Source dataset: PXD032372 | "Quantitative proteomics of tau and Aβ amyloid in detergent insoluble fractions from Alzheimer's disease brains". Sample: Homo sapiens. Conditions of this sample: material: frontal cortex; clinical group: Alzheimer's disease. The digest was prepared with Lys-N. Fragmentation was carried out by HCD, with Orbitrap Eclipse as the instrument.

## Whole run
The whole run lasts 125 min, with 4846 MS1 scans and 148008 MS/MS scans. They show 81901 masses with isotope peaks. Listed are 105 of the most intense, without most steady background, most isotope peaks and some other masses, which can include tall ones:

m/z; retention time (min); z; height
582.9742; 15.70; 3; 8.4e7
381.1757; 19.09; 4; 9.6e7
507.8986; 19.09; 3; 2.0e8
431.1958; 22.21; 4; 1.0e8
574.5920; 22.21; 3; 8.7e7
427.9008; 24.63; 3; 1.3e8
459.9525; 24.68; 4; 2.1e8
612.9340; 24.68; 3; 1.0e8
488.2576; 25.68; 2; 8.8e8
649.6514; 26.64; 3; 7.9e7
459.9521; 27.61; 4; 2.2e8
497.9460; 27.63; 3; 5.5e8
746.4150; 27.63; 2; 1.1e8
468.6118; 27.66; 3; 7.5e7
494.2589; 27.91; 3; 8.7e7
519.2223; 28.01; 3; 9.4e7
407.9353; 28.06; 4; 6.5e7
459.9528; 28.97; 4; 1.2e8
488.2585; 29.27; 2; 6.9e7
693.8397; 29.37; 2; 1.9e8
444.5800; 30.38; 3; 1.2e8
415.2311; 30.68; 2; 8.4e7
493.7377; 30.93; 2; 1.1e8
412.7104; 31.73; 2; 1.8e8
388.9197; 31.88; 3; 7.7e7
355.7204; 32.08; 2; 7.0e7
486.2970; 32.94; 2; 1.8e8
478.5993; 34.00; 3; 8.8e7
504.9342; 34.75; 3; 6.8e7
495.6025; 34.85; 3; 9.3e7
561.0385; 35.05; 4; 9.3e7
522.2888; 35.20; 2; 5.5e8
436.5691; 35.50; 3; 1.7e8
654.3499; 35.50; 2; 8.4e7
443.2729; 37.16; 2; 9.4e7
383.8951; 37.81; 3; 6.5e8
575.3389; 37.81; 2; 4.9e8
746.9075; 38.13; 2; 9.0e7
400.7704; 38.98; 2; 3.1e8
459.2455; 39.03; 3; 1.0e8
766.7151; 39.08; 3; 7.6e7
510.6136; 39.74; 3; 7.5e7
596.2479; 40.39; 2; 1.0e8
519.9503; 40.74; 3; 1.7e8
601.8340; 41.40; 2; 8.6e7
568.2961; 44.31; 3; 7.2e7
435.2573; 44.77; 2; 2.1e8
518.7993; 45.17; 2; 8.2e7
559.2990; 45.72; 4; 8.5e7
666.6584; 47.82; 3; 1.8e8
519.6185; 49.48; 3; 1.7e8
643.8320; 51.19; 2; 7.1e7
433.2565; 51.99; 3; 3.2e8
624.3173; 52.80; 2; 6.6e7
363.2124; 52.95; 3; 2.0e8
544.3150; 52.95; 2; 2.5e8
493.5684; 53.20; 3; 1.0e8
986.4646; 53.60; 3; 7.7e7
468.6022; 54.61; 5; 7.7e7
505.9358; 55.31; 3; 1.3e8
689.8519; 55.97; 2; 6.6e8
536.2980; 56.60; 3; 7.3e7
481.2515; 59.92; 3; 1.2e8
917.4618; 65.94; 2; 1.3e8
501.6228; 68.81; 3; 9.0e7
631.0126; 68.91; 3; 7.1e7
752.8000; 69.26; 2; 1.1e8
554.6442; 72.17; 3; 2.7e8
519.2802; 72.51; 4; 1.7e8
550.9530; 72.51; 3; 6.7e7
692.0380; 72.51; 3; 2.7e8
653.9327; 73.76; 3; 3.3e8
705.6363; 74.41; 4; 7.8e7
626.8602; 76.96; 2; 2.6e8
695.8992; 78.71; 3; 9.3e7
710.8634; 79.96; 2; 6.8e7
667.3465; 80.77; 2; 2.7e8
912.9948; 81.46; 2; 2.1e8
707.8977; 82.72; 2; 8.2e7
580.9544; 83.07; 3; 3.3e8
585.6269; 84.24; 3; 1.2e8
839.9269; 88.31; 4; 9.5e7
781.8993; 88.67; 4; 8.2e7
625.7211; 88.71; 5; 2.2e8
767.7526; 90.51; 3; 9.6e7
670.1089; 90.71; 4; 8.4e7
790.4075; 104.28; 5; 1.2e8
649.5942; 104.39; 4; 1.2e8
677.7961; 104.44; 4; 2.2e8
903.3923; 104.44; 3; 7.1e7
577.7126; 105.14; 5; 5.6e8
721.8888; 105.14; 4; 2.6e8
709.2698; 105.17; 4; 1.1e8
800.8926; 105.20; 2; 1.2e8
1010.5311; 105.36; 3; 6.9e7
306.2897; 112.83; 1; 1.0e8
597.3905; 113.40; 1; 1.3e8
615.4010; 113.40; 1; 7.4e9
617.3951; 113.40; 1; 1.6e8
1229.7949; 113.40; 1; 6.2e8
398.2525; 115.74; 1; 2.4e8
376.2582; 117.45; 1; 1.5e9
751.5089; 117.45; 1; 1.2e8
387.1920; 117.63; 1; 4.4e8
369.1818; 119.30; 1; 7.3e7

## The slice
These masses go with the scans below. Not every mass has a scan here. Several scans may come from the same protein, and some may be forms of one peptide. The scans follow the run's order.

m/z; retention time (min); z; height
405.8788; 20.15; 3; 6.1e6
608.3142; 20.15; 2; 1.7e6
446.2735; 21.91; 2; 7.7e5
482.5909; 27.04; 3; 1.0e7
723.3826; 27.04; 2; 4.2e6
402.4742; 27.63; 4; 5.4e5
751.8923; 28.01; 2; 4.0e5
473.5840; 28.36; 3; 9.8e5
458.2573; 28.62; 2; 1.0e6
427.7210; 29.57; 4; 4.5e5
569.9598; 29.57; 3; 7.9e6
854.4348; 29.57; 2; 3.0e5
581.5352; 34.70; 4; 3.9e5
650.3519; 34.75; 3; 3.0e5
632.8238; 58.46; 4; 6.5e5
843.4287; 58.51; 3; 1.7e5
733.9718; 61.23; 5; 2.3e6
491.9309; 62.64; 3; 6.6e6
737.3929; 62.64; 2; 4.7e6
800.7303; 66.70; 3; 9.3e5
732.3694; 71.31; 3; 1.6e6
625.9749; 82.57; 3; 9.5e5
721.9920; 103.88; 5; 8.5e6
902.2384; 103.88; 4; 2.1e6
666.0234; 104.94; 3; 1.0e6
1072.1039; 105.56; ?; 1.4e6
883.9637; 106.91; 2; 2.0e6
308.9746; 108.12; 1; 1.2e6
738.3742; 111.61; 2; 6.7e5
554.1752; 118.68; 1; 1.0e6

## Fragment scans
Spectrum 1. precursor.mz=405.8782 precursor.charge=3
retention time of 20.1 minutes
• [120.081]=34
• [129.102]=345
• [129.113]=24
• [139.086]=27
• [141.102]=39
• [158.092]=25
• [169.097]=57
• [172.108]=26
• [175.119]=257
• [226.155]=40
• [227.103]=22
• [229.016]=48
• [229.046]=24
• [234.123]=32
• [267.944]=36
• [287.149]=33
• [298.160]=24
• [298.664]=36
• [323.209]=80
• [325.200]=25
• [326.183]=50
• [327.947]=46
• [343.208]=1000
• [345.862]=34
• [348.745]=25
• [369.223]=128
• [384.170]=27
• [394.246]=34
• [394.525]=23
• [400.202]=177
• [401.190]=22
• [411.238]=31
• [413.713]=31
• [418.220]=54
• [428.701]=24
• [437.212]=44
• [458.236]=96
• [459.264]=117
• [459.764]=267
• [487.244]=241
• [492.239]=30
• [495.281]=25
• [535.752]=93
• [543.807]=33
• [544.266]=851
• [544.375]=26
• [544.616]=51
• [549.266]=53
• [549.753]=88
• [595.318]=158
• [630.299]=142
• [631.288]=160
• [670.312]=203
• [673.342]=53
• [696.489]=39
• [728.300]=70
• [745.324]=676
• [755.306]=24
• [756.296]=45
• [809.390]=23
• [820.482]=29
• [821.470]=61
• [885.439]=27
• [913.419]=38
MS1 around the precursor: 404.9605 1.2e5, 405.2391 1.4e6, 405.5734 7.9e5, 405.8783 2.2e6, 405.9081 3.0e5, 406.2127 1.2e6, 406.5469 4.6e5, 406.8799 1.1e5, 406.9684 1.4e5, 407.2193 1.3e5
Peaks accounted for:
- 175.119: y1 +R
- 343.208: y3 +PA
- 172.108: y3²⁺
- 458.236: y4 +D
- 670.312: y6 +PD
- 413.713: y7²⁺ +R
- 487.244: y8²⁺ +F
- 544.266: y9²⁺ +N
- 437.212: b7²⁺
- 158.092: y1-NH3
- 325.200: y3-H2O
- 326.183: y3-NH3
- 809.390: y7-NH3
- 535.752: y9-NH3²⁺
- 428.701: b7-NH3²⁺
- 400.202: parent-NH3³⁺
- 141.102: int(PA-CO)
- 169.097: int(PA)
- 418.220: int(NFR)
- 120.081: imm F
- 129.113: imm R
Proposed peptide: KNFRPDDPAR [secure, 99%]
From: Dynamin-1 (DNM1, Q05193)

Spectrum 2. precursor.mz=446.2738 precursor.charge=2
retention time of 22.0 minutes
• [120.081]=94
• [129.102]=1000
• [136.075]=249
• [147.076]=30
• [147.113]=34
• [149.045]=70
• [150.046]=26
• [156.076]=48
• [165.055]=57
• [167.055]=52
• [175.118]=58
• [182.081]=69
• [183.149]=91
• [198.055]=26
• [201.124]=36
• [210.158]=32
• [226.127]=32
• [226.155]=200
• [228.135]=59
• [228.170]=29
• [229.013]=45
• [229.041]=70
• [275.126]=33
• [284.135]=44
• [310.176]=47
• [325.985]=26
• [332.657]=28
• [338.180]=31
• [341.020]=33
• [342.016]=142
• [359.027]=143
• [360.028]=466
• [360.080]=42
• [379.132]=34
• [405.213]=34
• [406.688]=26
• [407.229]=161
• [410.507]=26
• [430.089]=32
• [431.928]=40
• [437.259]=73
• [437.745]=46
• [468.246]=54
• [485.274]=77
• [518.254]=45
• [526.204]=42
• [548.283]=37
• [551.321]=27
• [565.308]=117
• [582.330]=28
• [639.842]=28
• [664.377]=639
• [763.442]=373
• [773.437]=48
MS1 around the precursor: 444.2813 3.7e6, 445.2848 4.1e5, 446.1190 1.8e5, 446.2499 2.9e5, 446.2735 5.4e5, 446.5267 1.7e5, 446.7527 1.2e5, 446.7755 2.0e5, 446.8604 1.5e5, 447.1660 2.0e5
Peaks accounted for:
- 175.118: y1 +R
- 338.180: y2 +Y
- 565.308: y4 +QV
- 664.377: y5 +V
- 763.442: y6 +V
- 228.170: b2 +KV
- 548.283: y4-NH3
- 210.158: b2-H2O
- 136.075: imm Y
Proposed peptide: KVVQVYR [secure, 99%]
From: Large ribosomal subunit protein uL24 (RPL26, P61254) (or a close relative)

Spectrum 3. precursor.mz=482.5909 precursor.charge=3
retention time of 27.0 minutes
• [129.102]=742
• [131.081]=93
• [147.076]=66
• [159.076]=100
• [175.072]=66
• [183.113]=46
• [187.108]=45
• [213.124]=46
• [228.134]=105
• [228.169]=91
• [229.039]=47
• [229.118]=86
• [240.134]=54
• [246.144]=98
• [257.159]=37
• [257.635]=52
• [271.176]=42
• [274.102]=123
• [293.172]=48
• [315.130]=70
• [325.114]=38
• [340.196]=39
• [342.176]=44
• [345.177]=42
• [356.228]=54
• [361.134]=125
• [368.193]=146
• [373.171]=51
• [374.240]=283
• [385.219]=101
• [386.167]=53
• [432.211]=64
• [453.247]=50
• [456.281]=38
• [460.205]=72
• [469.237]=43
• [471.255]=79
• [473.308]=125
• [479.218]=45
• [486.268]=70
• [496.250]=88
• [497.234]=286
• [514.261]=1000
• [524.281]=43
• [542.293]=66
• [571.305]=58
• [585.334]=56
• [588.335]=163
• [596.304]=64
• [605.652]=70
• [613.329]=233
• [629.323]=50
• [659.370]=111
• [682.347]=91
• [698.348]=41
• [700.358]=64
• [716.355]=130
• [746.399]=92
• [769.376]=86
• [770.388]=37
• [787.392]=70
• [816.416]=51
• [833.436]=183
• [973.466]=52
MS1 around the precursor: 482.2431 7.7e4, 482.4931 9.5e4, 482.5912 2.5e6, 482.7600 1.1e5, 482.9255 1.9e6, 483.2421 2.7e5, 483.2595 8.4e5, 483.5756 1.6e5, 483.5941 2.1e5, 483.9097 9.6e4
Peaks accounted for:
- 246.144: y2 +QV
- 374.240: y3 +K
- 473.308: y4 +V
- 588.335: y5 +D
- 659.370: y6 +A
- 746.399: y7 +S
- 833.436: y8 +S
- 271.176: b3 +KAA
- 385.219: b4 +N
- 514.261: b5 +E
- 257.635: b5²⁺
- 613.329: b6 +V
- 700.358: b7 +S
- 787.392: b8 +S
- 973.466: b10 +AD
- 228.134: y2-H2O
- 229.118: y2-NH3
- 356.228: y3-H2O
- 456.281: y4-NH3
- 571.305: y5-NH3
- 816.416: y8-NH3
- 183.113: b2-NH3
- 368.193: b4-NH3
- 496.250: b5-H2O
- 497.234: b5-NH3
- 596.304: b6-NH3
- 682.347: b7-H2O
- 342.176: b7-NH3²⁺
- 769.376: b8-H2O
- 486.268: a5
- 585.334: a6
- 131.081: int(SA-CO)
- 147.076: int(SS-CO)
- 159.076: int(SA)
- 175.072: int(SS)
- 187.108: int(VS)
- 228.169: int(VK)
- 257.159: int(KQ)
- 274.102: int(SAD)
- 315.130: int(ANE)
- 345.177: int(VSSA)
- 361.134: int(SSAD)
- 373.171: int(SADV)
- 386.167: int(AANE)
- 471.255: int(DVKQ)
Proposed peptide: KAANEVSSADVKQV [secure, 99%]
From: Limbic system-associated membrane protein (LSAMP, Q13449)

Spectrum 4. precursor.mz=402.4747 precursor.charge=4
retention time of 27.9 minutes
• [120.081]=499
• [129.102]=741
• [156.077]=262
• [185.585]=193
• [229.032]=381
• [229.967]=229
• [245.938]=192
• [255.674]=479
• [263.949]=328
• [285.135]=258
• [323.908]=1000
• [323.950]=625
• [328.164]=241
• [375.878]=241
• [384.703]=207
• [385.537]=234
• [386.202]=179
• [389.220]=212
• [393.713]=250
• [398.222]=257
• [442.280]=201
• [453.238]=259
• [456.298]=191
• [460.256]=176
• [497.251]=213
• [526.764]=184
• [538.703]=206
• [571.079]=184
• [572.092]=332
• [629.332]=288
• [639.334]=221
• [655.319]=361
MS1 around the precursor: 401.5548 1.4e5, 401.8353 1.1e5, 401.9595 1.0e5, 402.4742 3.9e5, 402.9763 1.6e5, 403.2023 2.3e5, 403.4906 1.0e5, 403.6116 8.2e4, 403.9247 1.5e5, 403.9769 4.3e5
Peaks accounted for:
- 389.220: y3 +VRD
- 655.319: y5 +HE
- 328.164: y5²⁺
- 384.703: y6²⁺ +I
- 453.238: y7²⁺ +H
- 526.764: y8²⁺ +F
- 129.102: b2²⁺ +KK
- 442.280: b4 +QG
- 398.222: parent-NH3⁴⁺
- 120.081: imm F
Proposed peptide: KKQGIFHIHEVRD [secure, 99%]
From: Acyl-coenzyme A thioesterase 9, mitochondrial (ACOT9, Q9Y305)

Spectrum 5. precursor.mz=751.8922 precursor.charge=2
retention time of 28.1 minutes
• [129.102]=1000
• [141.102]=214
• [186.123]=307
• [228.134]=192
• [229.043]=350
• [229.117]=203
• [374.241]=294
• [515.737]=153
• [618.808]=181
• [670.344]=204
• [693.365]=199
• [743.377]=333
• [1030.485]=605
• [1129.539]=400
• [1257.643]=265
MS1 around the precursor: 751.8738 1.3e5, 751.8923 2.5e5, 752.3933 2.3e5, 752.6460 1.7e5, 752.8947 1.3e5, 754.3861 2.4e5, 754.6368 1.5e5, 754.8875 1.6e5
Peaks accounted for:
- 374.241: y3 +KQV
- 670.344: b6
- 1030.485: b10
- 515.737: b10²⁺
- 1129.539: b11 +V
- 1257.643: b12 +K
- 693.365: b13²⁺ +Q
- 228.134: y2-H2O
- 229.117: y2-NH3
- 743.377: parent-NH3²⁺
Proposed peptide: KAANE[Carbamidomethyl]VSSADVKQV [outside chance, 15%]; [Carbamidomethyl]-KAANEVSSADVKQV [outside chance, 10%]; K[Carbamidomethyl]AANEVSSADVKQV [outside chance, 5%]
The fragments leave the site open.
From: Limbic system-associated membrane protein (LSAMP, Q13449), if the peptide is right

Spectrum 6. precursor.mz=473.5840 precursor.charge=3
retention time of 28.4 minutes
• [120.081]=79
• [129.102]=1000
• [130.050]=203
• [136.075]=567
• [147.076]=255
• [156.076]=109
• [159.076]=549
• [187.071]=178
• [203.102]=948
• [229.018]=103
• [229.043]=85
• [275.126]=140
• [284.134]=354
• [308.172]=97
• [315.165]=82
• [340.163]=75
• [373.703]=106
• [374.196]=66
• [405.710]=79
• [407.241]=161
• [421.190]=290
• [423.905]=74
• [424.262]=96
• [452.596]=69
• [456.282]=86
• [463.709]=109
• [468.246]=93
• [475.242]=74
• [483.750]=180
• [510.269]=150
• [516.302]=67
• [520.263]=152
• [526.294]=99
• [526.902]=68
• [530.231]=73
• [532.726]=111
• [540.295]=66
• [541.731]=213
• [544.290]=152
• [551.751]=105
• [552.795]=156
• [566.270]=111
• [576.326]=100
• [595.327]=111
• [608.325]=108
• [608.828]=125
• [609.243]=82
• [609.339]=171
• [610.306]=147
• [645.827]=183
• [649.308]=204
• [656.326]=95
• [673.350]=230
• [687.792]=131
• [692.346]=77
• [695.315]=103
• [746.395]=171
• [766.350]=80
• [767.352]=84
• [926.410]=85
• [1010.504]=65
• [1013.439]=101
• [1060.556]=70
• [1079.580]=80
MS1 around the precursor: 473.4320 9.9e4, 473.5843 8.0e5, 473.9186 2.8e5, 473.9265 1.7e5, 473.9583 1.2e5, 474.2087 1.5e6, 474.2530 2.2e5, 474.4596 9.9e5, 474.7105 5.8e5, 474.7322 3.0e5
Peaks accounted for:
- 203.102: y2 +PS
- 340.163: y3 +H
- 510.269: y5 +GI
- 609.339: y6 +V
- 746.395: y7 +H
- 373.703: y7²⁺
- 552.795: y11²⁺
- 610.306: y12²⁺ +N[Deamidated]
- 645.827: y13²⁺ +A
- 315.165: b3 +KAN[Deamidated]
- 673.350: b7
- 405.710: b8²⁺ +H
- 483.750: b10²⁺ +VG
- 1079.580: b11 +I
- 540.295: b11²⁺
- 608.828: b12²⁺ +H
- 656.326: b7-NH3
- 475.242: b10-NH3²⁺
- 308.172: int(GIH)
- 407.241: int(HVGI)
Proposed peptide: KAN[Deamidated]GTTVHVGIHPS [secure, 99%]
From: Large ribosomal subunit protein uL24 (RPL26, P61254) (or a close relative)

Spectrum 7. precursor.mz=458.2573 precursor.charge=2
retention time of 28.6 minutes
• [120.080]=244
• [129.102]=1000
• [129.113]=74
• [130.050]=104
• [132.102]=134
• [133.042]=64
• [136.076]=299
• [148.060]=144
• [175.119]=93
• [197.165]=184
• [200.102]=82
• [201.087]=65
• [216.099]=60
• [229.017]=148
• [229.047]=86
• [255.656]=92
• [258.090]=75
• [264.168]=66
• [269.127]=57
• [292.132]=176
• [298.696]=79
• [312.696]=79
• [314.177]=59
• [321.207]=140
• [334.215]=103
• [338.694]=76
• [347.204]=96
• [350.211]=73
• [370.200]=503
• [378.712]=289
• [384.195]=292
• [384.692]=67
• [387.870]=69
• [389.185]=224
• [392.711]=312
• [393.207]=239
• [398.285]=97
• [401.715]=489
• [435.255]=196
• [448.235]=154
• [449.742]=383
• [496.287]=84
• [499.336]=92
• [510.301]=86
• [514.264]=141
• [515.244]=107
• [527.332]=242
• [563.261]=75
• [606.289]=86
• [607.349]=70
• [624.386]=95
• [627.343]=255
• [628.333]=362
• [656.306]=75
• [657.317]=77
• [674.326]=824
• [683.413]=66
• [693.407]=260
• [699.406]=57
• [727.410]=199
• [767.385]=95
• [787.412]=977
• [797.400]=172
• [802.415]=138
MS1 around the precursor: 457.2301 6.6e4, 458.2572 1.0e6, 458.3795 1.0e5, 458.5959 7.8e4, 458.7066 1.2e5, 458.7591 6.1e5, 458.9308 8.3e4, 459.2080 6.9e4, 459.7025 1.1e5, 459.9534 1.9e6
Peaks accounted for:
- 132.102: y1 +L
- 292.132: y2 +C[Carbamidomethyl]
- 389.185: y3 +P
- 674.326: y5 +RE
- 787.412: y6 +I
- 398.285: b3 +KIR
- 527.332: b4 +E
- 264.168: b4²⁺
- 624.386: b5 +P
- 312.696: b5²⁺
- 392.711: b6²⁺ +C[Carbamidomethyl]
- 510.301: b4-NH3
- 255.656: b4-NH3²⁺
- 607.349: b5-NH3
- 767.385: b6-NH3
- 384.195: b6-NH3²⁺
- 499.336: a4
- 449.742: parent-NH3²⁺
- 496.287: int(IREP)
- 129.113: imm R
- 133.042: imm C(cam)
Proposed peptide: KIREPC[Carbamidomethyl]L [secure, 99%]
From: Dynamin-1 (DNM1, Q05193)

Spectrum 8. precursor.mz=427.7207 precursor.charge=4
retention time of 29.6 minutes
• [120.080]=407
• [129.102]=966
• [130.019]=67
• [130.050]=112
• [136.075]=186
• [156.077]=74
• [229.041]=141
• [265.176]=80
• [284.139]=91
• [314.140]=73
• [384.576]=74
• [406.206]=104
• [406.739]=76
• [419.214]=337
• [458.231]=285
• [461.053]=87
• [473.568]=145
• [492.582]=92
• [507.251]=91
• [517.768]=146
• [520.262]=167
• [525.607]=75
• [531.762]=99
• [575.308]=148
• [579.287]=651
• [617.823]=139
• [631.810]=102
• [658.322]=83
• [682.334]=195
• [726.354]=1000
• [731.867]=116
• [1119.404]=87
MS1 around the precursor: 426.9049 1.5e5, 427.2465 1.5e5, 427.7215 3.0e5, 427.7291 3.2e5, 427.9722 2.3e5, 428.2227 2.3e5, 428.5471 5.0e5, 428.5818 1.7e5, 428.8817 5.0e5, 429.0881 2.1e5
Peaks accounted for:
- 575.308: y5
- 458.231: b4
- 531.762: b9²⁺
- 631.810: b11²⁺ +AE
- 473.568: b12³⁺ +R
- 507.251: b13³⁺ +T
- 120.080: imm F
Proposed peptide: KEAETRAEFAERTVA [probable, 90%]
From: Tropomyosin alpha-4 chain (TPM4, P67936)

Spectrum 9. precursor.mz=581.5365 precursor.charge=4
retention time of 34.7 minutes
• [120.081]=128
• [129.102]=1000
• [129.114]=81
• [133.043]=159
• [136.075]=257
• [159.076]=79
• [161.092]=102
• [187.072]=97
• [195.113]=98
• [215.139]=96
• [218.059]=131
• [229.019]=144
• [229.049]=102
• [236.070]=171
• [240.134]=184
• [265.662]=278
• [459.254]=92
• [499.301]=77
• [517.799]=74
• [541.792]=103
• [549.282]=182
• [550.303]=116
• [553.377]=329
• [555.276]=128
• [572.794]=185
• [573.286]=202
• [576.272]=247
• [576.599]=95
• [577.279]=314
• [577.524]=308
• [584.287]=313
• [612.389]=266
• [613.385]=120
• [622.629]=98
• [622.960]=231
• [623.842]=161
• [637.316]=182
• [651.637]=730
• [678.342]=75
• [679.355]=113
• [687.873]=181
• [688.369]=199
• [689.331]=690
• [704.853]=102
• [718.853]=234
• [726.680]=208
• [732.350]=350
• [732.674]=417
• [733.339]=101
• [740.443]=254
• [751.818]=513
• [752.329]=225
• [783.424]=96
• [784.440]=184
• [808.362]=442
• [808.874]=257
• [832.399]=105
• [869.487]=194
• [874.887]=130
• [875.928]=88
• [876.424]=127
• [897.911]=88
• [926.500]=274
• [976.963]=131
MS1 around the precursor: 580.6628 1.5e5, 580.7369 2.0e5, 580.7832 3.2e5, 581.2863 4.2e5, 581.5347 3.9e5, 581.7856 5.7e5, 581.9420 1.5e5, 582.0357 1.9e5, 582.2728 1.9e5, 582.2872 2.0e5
Peaks accounted for:
- 265.662: y5²⁺
- 550.303: y11²⁺
- 623.842: y12²⁺ +F
- 687.873: y14²⁺ +GA
- 832.399: y16²⁺ +C[Carbamidomethyl]E
- 555.276: y16³⁺
- 875.928: y17²⁺ +S
- 584.287: y17³⁺
- 622.629: y18³⁺ +D
- 976.963: y19²⁺ +S
- 651.637: y19³⁺
- 689.331: y20³⁺ +L
- 732.350: y21³⁺ +E
- 573.286: b5
- 541.792: y11-NH3²⁺
- 679.355: y14-NH3²⁺
- 240.134: b2-H2O
- 577.279: parent-NH3⁴⁺
- 120.081: imm F
- 129.114: imm R
- 133.043: imm C(cam)
- 688.369: y14²⁺ 13C
- 876.424: y17²⁺ 13C
Proposed peptide: KELSDSC[Carbamidomethyl]EGAFGGGRLEGRAAR [probable, 90%]
From: Serine/threonine-protein kinase WNK2 (WNK2, Q9Y3S1)

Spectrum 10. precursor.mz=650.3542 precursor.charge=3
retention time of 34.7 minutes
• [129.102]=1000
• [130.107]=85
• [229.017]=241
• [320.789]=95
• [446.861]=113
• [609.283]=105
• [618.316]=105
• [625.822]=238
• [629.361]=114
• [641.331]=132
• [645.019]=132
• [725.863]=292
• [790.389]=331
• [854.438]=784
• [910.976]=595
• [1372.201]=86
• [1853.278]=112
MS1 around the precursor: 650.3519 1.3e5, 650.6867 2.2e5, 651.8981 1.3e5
Peaks accounted for:
- 625.822: y11²⁺
- 725.863: y13²⁺ +AE
- 790.389: y14²⁺ +E
- 854.438: y15²⁺ +K
- 910.976: y16²⁺ +L
Proposed peptide: KLKEAETRAEFAERTVA [probable, 90%]
From: Tropomyosin alpha-4 chain (TPM4, P67936)

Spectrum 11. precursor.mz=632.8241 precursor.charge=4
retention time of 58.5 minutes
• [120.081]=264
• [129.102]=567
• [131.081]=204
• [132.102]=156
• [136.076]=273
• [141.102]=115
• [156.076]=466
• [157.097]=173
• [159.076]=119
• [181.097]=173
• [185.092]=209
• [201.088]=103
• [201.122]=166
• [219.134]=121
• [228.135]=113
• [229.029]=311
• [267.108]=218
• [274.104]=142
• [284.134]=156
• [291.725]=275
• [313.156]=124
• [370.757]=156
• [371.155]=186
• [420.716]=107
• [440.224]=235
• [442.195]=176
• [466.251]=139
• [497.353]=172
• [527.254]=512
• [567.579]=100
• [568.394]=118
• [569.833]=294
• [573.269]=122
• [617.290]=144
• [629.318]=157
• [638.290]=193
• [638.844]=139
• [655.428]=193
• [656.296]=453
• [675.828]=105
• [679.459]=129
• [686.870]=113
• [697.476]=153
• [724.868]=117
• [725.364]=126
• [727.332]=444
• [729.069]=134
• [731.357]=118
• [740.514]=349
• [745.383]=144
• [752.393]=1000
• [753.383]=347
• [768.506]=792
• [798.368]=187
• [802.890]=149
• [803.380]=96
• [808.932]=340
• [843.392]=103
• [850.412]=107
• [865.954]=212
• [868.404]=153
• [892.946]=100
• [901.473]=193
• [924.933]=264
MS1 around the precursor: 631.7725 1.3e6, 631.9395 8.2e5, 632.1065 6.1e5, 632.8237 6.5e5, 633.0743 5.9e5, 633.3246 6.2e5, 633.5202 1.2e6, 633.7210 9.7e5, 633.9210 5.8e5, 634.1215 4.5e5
Peaks accounted for:
- 156.076: y1 +H
- 284.134: y2 +Q
- 440.224: y4 +GV
- 527.254: y5 +S
- 656.296: y6 +E
- 727.332: y7 +A
- 798.368: y8 +A
- 129.102: b2²⁺ +KK
- 752.393: b13²⁺
- 808.932: b14²⁺ +L
- 865.954: b15²⁺ +N
- 901.473: b16²⁺ +A
- 267.108: y2-NH3
- 638.290: y6-H2O
- 868.404: y17-H2O²⁺
- 157.097: int(GV)
- 201.088: int(AE)
- 201.122: int(SL)
- 228.135: int(NI)
- 274.104: int(ESG)
- 136.076: imm Y
Proposed peptide: KKIYQNIQDGSLDLNAAESGVQH [probable, 90%]
From: Ras-related protein Rab-14 (RAB14, P61106)

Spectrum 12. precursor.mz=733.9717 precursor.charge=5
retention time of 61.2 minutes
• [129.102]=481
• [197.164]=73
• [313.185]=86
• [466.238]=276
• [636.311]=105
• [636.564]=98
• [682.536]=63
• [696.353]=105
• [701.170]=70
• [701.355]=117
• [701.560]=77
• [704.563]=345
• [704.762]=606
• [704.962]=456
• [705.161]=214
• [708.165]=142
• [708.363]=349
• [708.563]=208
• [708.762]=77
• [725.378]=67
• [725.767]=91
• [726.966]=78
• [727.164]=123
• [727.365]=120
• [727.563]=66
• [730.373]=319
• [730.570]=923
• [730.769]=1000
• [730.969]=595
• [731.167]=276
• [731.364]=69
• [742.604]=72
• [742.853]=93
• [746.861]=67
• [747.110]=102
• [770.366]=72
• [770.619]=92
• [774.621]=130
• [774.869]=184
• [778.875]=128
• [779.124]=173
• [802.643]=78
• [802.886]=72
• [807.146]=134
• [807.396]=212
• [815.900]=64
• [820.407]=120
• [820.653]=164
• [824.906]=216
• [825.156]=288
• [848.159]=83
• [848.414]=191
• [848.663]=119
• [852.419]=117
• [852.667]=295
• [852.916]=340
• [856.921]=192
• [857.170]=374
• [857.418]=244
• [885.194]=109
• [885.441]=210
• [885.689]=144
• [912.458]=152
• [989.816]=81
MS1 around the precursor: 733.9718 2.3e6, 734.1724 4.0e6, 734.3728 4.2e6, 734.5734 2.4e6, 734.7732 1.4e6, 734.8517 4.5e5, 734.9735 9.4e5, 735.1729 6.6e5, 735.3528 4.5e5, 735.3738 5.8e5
Peaks accounted for:
- 466.238: y7²⁺
- 727.365: b13²⁺
- 912.458: b24³⁺
- 857.418: y6-NH3
- 636.311: y10-NH3²⁺
- 730.373: parent-H2O⁵⁺
- 730.570: parent-NH3⁵⁺
- 730.769: parent-NH3⁵⁺ 13C
- 730.969: parent-NH3⁵⁺ 13C2
- 731.167: parent-NH3⁵⁺ 13C3
Proposed peptide: KIQALQQQADEAEDRAQGLQRELDGERERRE [uncertain, 60%]
From: Tropomyosin alpha-4 chain (TPM4, P67936), if the peptide is right

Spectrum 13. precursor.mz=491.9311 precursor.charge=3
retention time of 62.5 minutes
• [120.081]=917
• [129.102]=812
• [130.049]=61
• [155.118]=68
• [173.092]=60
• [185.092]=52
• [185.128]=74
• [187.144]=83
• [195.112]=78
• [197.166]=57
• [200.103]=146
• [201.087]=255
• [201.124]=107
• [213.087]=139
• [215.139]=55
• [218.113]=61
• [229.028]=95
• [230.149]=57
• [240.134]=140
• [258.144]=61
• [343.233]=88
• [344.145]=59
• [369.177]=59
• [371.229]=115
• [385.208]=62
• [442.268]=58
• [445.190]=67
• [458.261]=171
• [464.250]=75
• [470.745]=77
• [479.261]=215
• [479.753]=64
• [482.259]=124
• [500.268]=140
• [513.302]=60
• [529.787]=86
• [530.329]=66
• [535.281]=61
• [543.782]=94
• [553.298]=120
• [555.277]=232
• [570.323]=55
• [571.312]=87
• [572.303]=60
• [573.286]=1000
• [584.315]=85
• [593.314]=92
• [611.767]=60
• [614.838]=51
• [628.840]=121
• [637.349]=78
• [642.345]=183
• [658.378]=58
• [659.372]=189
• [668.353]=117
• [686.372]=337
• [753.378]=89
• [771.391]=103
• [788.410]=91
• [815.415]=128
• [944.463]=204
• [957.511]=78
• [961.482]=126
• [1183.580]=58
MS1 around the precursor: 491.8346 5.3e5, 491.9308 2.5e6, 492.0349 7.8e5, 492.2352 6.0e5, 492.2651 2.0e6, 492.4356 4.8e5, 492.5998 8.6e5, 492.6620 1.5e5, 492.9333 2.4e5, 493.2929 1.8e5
Peaks accounted for:
- 218.113: y2 +QA
- 530.329: y5 +KLA
- 659.372: y6 +E
- 788.410: y7 +E
- 230.149: b2 +KT
- 343.233: b3 +I
- 458.261: b4 +D
- 573.286: b5 +D
- 686.372: b6 +L
- 815.415: b7 +E
- 944.463: b8 +E
- 593.314: b10²⁺ +KL
- 628.840: b11²⁺ +A
- 200.103: y2-H2O
- 201.087: y2-NH3
- 385.208: y4-NH3
- 513.302: y5-NH3
- 642.345: y6-NH3
- 771.391: y7-NH3
- 555.277: b5-H2O
- 668.353: b6-H2O
- 584.315: b10-H2O²⁺
- 658.378: a6
- 185.128: int(LA)
- 187.144: int(TI-CO)
- 215.139: int(TI)
- 240.134: int(EK-H2O)
- 258.144: int(EK)
- 344.145: int(IDD)
- 371.229: int(EKL)
- 442.268: int(EKLA)
- 445.190: int(TIDD)
- 500.268: int(LEEK)
Proposed peptide: KTIDDLEEKLAQA [secure, 99%]
From: Tropomyosin alpha-4 chain (TPM4, P67936)

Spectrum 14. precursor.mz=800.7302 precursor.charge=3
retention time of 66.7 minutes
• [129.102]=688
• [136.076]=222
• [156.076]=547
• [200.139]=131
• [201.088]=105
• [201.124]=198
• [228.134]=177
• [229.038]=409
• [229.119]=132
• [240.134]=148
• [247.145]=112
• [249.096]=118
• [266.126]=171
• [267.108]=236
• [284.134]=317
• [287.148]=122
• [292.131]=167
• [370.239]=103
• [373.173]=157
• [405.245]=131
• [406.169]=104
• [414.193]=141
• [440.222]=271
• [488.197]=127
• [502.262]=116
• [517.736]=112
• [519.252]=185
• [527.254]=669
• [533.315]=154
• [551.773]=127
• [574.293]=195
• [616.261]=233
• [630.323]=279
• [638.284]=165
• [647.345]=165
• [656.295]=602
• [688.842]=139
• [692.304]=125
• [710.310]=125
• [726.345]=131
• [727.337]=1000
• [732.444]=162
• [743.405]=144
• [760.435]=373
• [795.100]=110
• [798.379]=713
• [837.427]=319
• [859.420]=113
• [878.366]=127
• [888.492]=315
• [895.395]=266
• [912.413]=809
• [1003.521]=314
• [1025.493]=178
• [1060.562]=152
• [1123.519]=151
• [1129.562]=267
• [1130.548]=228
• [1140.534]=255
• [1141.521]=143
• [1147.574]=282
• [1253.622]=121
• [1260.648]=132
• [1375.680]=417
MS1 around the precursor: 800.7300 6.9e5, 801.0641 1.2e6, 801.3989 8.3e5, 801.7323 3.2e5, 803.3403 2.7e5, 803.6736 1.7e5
Relative to scan 11, the neutral mass is about 128.10 Da lighter. The peaks in common include that scan's y1, y2, y4, y5, y6, y7 and y8. Shifted by that mass, divided by the ion's charge: that scan's b16²⁺ to 837.427 (b15²⁺ here).
Peaks accounted for:
- 156.076: y1 +H
- 284.134: y2 +Q
- 440.222: y4 +GV
- 527.254: y5 +S
- 656.295: y6 +E
- 727.337: y7 +A
- 798.379: y8 +A
- 912.413: y9 +N
- 1025.493: y10 +L
- 1140.534: y11 +D
- 1253.622: y12 +L
- 405.245: b3 +KIY
- 533.315: b4 +Q
- 647.345: b5 +N
- 760.435: b6 +I
- 888.492: b7 +Q
- 1003.521: b8 +D
- 502.262: b8²⁺
- 1060.562: b9 +G
- 1147.574: b10 +S
- 574.293: b10²⁺
- 1260.648: b11 +L
- 1375.680: b12 +D
- 837.427: b15²⁺ +LNA
- 266.126: y2-H2O
- 267.108: y2-NH3
- 638.284: y6-H2O
- 710.310: y7-NH3
- 895.395: y9-NH3
- 1123.519: y11-NH3
- 630.323: b5-NH3
- 743.405: b6-NH3
- 1129.562: b10-H2O
- 1130.548: b10-NH3
- 200.139: int(NI-CO)
- 201.088: int(AE)
- 201.124: int(SL)
- 228.134: int(NI)
- 229.119: int(LD)
- 373.173: int(DGSL)
- 406.169: int(YQN)
- 519.252: int(IYQN)
- 136.076: imm Y
Proposed peptide: KIYQNIQDGSLDLNAAESGVQH [secure, 99%]
From: Ras-related protein Rab-14 (RAB14, P61106)

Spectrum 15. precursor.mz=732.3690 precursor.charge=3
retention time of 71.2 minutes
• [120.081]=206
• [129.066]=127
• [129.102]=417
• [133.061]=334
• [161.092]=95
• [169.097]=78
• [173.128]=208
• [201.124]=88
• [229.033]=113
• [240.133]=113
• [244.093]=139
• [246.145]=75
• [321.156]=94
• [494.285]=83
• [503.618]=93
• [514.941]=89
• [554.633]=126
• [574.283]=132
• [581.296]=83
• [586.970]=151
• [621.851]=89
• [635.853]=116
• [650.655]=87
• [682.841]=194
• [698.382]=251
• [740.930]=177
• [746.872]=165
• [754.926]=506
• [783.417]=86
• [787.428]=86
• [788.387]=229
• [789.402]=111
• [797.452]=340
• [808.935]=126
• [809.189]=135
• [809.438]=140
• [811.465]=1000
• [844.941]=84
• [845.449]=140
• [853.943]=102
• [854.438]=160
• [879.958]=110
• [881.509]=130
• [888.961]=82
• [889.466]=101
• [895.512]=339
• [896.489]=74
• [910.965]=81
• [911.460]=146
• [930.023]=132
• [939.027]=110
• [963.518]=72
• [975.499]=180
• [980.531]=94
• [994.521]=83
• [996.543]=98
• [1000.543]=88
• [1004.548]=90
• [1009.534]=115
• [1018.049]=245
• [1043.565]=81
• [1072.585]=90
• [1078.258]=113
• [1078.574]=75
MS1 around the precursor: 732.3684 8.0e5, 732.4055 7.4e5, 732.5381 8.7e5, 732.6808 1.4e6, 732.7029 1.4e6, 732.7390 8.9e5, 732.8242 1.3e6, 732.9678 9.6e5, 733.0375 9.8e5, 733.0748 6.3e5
Peaks accounted for:
- 133.061: y1 +N
- 246.145: y2 +L
- 682.841: b12²⁺
- 746.872: b13²⁺ +Q
- 853.943: b15²⁺ +TL
- 910.965: b16²⁺ +N
- 975.499: b17²⁺ +E
- 789.402: y14-H2O²⁺
- 240.133: b2-H2O
- 889.466: b8-H2O
- 788.387: b14-H2O²⁺
- 844.941: b15-H2O²⁺
- 845.449: b15-H2O²⁺ 13C
- 854.438: b15²⁺ 13C
- 911.460: b16²⁺ 13C
Proposed peptide: KEENVGLHQTLDQTLNELN [probable, 90%]
From: Tropomyosin alpha-4 chain (TPM4, P67936)

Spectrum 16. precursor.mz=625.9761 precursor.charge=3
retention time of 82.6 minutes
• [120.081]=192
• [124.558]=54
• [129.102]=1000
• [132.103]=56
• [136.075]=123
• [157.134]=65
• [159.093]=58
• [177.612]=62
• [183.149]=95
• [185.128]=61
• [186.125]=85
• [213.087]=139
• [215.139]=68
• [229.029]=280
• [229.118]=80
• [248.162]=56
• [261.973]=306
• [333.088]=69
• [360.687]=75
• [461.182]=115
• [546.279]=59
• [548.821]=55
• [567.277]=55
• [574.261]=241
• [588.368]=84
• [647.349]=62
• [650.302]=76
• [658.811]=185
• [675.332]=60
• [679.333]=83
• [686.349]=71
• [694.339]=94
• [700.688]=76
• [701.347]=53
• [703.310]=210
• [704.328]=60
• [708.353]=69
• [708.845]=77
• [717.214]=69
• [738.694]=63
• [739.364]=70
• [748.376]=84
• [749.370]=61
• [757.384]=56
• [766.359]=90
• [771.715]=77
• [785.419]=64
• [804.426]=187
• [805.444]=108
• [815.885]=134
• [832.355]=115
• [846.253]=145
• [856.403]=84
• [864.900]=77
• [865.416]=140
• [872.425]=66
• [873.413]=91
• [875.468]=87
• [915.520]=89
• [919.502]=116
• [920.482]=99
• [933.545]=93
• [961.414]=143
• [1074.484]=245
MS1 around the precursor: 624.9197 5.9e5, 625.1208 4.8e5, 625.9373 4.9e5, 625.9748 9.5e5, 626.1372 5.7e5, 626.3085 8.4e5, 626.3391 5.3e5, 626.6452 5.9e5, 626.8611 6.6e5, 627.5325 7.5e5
Peaks accounted for:
- 132.103: y1 +L
- 915.520: y8
- 461.182: b4
- 574.261: b5 +L
- 703.310: b6 +E
- 832.355: b7 +E
- 1074.484: b9 +EL
- 658.811: b11²⁺ +KN
- 708.353: b12²⁺ +V
- 815.885: b14²⁺ +TN
- 229.118: y2-NH3
- 785.419: y7-NH3
- 757.384: y13-NH3²⁺
- 865.416: y15-H2O²⁺
- 650.302: b11-NH3²⁺
- 333.088: int(C[Carbamidomethyl]GD)
Proposed peptide: KC[Carbamidomethyl]GDLEEELKNVTNNL [secure, 99%]
From: Tropomyosin alpha-4 chain (TPM4, P67936)

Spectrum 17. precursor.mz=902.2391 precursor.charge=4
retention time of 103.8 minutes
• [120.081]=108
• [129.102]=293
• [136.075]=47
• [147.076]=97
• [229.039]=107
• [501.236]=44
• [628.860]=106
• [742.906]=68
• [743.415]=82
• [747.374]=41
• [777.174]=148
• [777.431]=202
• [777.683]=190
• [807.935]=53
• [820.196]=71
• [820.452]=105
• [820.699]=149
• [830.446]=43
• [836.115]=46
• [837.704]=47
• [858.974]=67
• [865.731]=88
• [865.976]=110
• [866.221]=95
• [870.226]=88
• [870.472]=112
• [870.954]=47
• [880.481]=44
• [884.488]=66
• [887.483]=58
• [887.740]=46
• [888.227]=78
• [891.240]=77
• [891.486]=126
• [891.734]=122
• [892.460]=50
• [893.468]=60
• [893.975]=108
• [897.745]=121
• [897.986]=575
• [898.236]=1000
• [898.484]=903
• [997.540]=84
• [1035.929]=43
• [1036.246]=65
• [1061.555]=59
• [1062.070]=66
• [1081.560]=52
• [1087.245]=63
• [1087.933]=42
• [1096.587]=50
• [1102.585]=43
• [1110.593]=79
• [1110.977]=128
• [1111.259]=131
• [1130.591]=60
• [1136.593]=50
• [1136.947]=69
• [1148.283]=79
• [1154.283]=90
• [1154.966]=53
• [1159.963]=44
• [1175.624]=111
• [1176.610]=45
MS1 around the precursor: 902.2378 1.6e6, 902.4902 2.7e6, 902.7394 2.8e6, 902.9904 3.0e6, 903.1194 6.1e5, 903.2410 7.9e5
Peaks accounted for:
- 147.076: y1 +Q
- 628.860: y11²⁺
- 742.906: y13²⁺ +LD
- 1035.929: y27³⁺
- 820.196: y29⁴⁺ +GD
- 1159.963: y31³⁺ +AE
- 501.236: b5
- 1061.555: b19²⁺
- 1175.624: b21²⁺ +LD
- 836.115: b22³⁺ +R
- 997.540: b26³⁺
- 884.488: y8-NH3
- 897.745: parent-H2O⁴⁺
- 897.986: parent-NH3⁴⁺
- 743.415: y13²⁺ 13C
- 820.452: y29⁴⁺ 13C
- 820.699: y29⁴⁺ 13C2
- 898.236: parent-NH3⁴⁺ 13C
- 898.484: parent-NH3⁴⁺ 13C2
Proposed peptide: KAEGDVAALNRRIQLVEEELDRAQERLATALQ [uncertain, 60%]
From: Tropomyosin alpha-4 chain (TPM4, P67936), if the peptide is right

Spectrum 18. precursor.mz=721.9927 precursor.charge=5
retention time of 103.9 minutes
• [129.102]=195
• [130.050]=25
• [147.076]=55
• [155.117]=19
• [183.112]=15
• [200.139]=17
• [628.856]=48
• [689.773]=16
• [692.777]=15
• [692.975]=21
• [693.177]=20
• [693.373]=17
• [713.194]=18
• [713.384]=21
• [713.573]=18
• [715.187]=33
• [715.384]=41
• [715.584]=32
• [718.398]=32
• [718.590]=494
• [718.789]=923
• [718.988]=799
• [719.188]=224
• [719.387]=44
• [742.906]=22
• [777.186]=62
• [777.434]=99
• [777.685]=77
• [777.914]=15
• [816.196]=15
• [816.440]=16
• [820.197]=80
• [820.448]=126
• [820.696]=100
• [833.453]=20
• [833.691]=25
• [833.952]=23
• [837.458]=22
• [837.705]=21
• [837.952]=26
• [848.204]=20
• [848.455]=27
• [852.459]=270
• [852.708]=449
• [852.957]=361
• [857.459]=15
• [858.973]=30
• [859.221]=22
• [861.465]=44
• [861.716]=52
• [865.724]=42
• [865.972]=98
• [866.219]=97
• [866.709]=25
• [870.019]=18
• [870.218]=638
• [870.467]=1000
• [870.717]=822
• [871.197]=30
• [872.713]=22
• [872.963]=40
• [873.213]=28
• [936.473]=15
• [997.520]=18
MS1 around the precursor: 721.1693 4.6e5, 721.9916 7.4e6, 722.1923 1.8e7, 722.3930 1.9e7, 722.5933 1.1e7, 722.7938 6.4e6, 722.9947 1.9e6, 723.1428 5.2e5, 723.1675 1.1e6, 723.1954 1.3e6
Peaks accounted for: -
Proposed peptide: no reliable match

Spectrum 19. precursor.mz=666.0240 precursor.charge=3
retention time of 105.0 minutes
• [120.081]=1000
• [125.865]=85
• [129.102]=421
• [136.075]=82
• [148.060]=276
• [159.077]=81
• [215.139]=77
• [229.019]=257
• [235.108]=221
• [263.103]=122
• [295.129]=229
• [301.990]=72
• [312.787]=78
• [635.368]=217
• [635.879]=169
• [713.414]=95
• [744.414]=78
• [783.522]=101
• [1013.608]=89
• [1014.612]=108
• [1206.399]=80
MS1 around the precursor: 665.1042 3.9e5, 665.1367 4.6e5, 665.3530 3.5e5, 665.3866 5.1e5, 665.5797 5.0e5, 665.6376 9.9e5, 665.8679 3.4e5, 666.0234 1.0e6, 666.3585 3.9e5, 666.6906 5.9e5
Peaks accounted for:
- 148.060: y1 +E
- 295.129: y2 +F
- 783.522: b7
- 1013.608: b9 +MV
- 635.368: b11²⁺ +QQ
- 744.414: b13²⁺ +FA
- 235.108: int(DF-CO)
- 263.103: int(DF)
- 120.081: imm F
- 1014.612: b9 13C
Proposed peptide: KTKALLQMVQQFAVDFE [probable, 90%]
From: Dynamin-1 (DNM1, Q05193) (or a close relative)

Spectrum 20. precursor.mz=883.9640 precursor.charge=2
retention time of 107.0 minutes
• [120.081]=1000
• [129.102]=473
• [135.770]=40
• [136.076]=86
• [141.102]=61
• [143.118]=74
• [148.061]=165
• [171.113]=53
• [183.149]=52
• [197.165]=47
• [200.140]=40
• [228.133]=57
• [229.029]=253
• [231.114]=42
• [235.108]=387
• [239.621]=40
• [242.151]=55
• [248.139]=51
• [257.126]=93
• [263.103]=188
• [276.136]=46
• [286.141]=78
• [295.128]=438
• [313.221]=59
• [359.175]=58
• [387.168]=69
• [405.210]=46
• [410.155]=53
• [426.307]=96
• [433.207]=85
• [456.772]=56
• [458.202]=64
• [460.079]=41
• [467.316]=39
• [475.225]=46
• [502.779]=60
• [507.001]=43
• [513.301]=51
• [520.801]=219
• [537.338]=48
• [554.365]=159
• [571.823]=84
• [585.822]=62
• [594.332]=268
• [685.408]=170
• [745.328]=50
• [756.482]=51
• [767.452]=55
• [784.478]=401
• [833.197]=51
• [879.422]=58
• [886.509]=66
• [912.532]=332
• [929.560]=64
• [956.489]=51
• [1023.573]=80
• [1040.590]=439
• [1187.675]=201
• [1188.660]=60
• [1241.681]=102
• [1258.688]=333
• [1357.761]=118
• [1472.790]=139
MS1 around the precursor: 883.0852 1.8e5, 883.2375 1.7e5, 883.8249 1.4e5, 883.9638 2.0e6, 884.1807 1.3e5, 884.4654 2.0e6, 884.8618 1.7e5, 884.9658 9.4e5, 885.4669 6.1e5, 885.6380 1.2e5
Relative to scan 19, the neutral mass is about 229.14 Da lighter. Recurring here: that scan's y1 and y2. Moved by the same mass, divided by the ion's charge: that scan's b9 to 784.478 (b7 here), b11²⁺ to 520.801 (b9²⁺ here).
Peaks accounted for:
- 148.061: y1 +E
- 295.128: y2 +F
- 410.155: y3 +D
- 200.140: b2 +KA
- 313.221: b3 +L
- 426.307: b4 +L
- 554.365: b5 +Q
- 685.408: b6 +M
- 784.478: b7 +V
- 912.532: b8 +Q
- 456.772: b8²⁺
- 1040.590: b9 +Q
- 520.801: b9²⁺
- 1187.675: b10 +F
- 594.332: b10²⁺
- 1258.688: b11 +A
- 1357.761: b12 +V
- 1472.790: b13 +D
- 537.338: b5-NH3
- 767.452: b7-NH3
- 1023.573: b9-NH3
- 585.822: b10-NH3²⁺
- 1241.681: b11-NH3
- 756.482: a7
- 143.118: int(AV-CO)
- 171.113: int(AV)
- 228.133: int(VQ)
- 231.114: int(MV)
- 235.108: int(DF-CO)
- 242.151: int(LQ)
- 248.139: int(QF-CO)
- 257.126: int(QQ)
- 263.103: int(DF)
- 276.136: int(QF)
- 286.141: int(AVD)
- 359.175: int(QMV)
- 433.207: int(FAVD)
- 120.081: imm F
Proposed peptide: KALLQMVQQFAVDFE [secure, 99%]
From: Dynamin-1 (DNM1, Q05193) (or a close relative)

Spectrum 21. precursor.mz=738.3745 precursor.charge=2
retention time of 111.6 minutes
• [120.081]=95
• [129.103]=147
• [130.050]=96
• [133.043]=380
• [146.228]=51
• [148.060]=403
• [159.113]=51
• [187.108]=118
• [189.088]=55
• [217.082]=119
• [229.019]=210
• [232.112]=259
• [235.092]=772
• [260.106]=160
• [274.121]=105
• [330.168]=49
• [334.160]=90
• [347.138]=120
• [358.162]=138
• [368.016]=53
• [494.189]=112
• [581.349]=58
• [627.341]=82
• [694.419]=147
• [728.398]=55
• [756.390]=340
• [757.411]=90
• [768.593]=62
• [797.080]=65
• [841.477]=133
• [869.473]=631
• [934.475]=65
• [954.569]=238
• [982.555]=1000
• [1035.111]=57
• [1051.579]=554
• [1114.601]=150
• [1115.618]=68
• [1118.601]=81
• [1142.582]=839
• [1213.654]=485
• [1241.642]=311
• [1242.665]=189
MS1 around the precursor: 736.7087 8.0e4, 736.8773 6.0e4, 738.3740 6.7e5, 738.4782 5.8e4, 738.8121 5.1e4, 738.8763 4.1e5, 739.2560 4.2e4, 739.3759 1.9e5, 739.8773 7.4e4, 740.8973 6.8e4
Peaks accounted for:
- 148.060: y1 +E
- 235.092: y2 +S
- 334.160: y3 +V
- 494.189: y4 +C[Carbamidomethyl]
- 1118.601: y9
- 130.050: b1 +[Acetyl]-S
- 358.162: b3 +DI
- 627.341: b5 +LR
- 756.390: b6 +E
- 869.473: b7 +L
- 982.555: b8 +L
- 1142.582: b9 +C[Carbamidomethyl]
- 1241.642: b10 +V
- 1213.654: y10-H2O
- 217.082: a2
- 330.168: a3
- 841.477: a7
- 159.113: int(VS-CO)
- 187.108: int(VS)
- 232.112: int(C[Carbamidomethyl]V-CO)
- 260.106: int(C[Carbamidomethyl]V)
- 274.121: int(LC[Carbamidomethyl])
- 347.138: int(C[Carbamidomethyl]VS)
- 133.043: imm C(cam)
Proposed peptide: [Acetyl]-SDILRELLC[Carbamidomethyl]VSE [secure, 99%]
From: Inositol polyphosphate 1-phosphatase (INPP1, P49441)

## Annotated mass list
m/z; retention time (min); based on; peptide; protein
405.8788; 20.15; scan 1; KNFRPDDPAR; DNM1
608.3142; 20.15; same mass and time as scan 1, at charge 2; KNFRPDDPAR; DNM1
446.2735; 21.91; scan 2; KVVQVYR; RPL26 (or a close relative)
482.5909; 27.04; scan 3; KAANEVSSADVKQV; LSAMP
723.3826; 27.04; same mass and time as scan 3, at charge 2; KAANEVSSADVKQV; LSAMP
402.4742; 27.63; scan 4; KKQGIFHIHEVRD; ACOT9
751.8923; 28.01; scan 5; KAANE[Carbamidomethyl]VSSADVKQV (only a guess); LSAMP, if the peptide is right
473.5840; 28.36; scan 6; KAN[Deamidated]GTTVHVGIHPS; RPL26 (or a close relative)
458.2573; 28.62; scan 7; KIREPC[Carbamidomethyl]L; DNM1
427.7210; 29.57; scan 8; KEAETRAEFAERTVA; TPM4
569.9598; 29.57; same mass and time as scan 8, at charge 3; KEAETRAEFAERTVA; TPM4
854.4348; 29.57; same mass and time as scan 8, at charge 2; KEAETRAEFAERTVA; TPM4
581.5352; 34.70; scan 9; KELSDSC[Carbamidomethyl]EGAFGGGRLEGRAAR; WNK2
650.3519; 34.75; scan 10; KLKEAETRAEFAERTVA; TPM4
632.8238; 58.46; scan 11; KKIYQNIQDGSLDLNAAESGVQH; RAB14
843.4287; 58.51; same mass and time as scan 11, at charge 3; KKIYQNIQDGSLDLNAAESGVQH; RAB14
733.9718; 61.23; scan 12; KIQALQQQADEAEDRAQGLQRELDGERERRE (uncertain); TPM4, if the peptide is right
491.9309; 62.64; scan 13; KTIDDLEEKLAQA; TPM4
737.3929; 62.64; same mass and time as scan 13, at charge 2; KTIDDLEEKLAQA; TPM4
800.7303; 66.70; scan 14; KIYQNIQDGSLDLNAAESGVQH; RAB14
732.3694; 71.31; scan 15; KEENVGLHQTLDQTLNELN; TPM4
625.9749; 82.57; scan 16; KC[Carbamidomethyl]GDLEEELKNVTNNL; TPM4
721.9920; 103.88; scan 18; unlabelled; -
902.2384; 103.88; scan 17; KAEGDVAALNRRIQLVEEELDRAQERLATALQ (uncertain); TPM4, if the peptide is right
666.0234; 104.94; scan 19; KTKALLQMVQQFAVDFE; DNM1 (or a close relative)
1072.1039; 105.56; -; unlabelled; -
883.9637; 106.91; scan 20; KALLQMVQQFAVDFE; DNM1 (or a close relative)
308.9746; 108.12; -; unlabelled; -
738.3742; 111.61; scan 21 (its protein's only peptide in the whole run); [Acetyl]-SDILRELLC[Carbamidomethyl]VSE; INPP1 (rests on one peptide)
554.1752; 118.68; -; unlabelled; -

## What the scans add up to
- Scans 1, 7, 19 and 20: 4 peptides of Dynamin-1 (DNM1, Q05193). These scans cover residues 315-341 and 419-425 of its 864 residues. 2 of the peptides could also come from a close relative.
- Scans 2 and 6: 2 peptides of Large ribosomal subunit protein uL24 (RPL26, P61254). These scans cover residues 69-75 and 89-102 of its 145 residues. Each could also come from a close relative.
- Scans 8, 10, 13, 15 and 16: 5 peptides of Tropomyosin alpha-4 chain (TPM4, P67936). These scans cover residues 153-168, 195-211 and 215-246 of its 248 residues. Scans 12 and 17 may belong here too.
- Scans 11 and 14: 2 peptides of Ras-related protein Rab-14 (RAB14, P61106). These scans cover residues 170-192 of its 215 residues.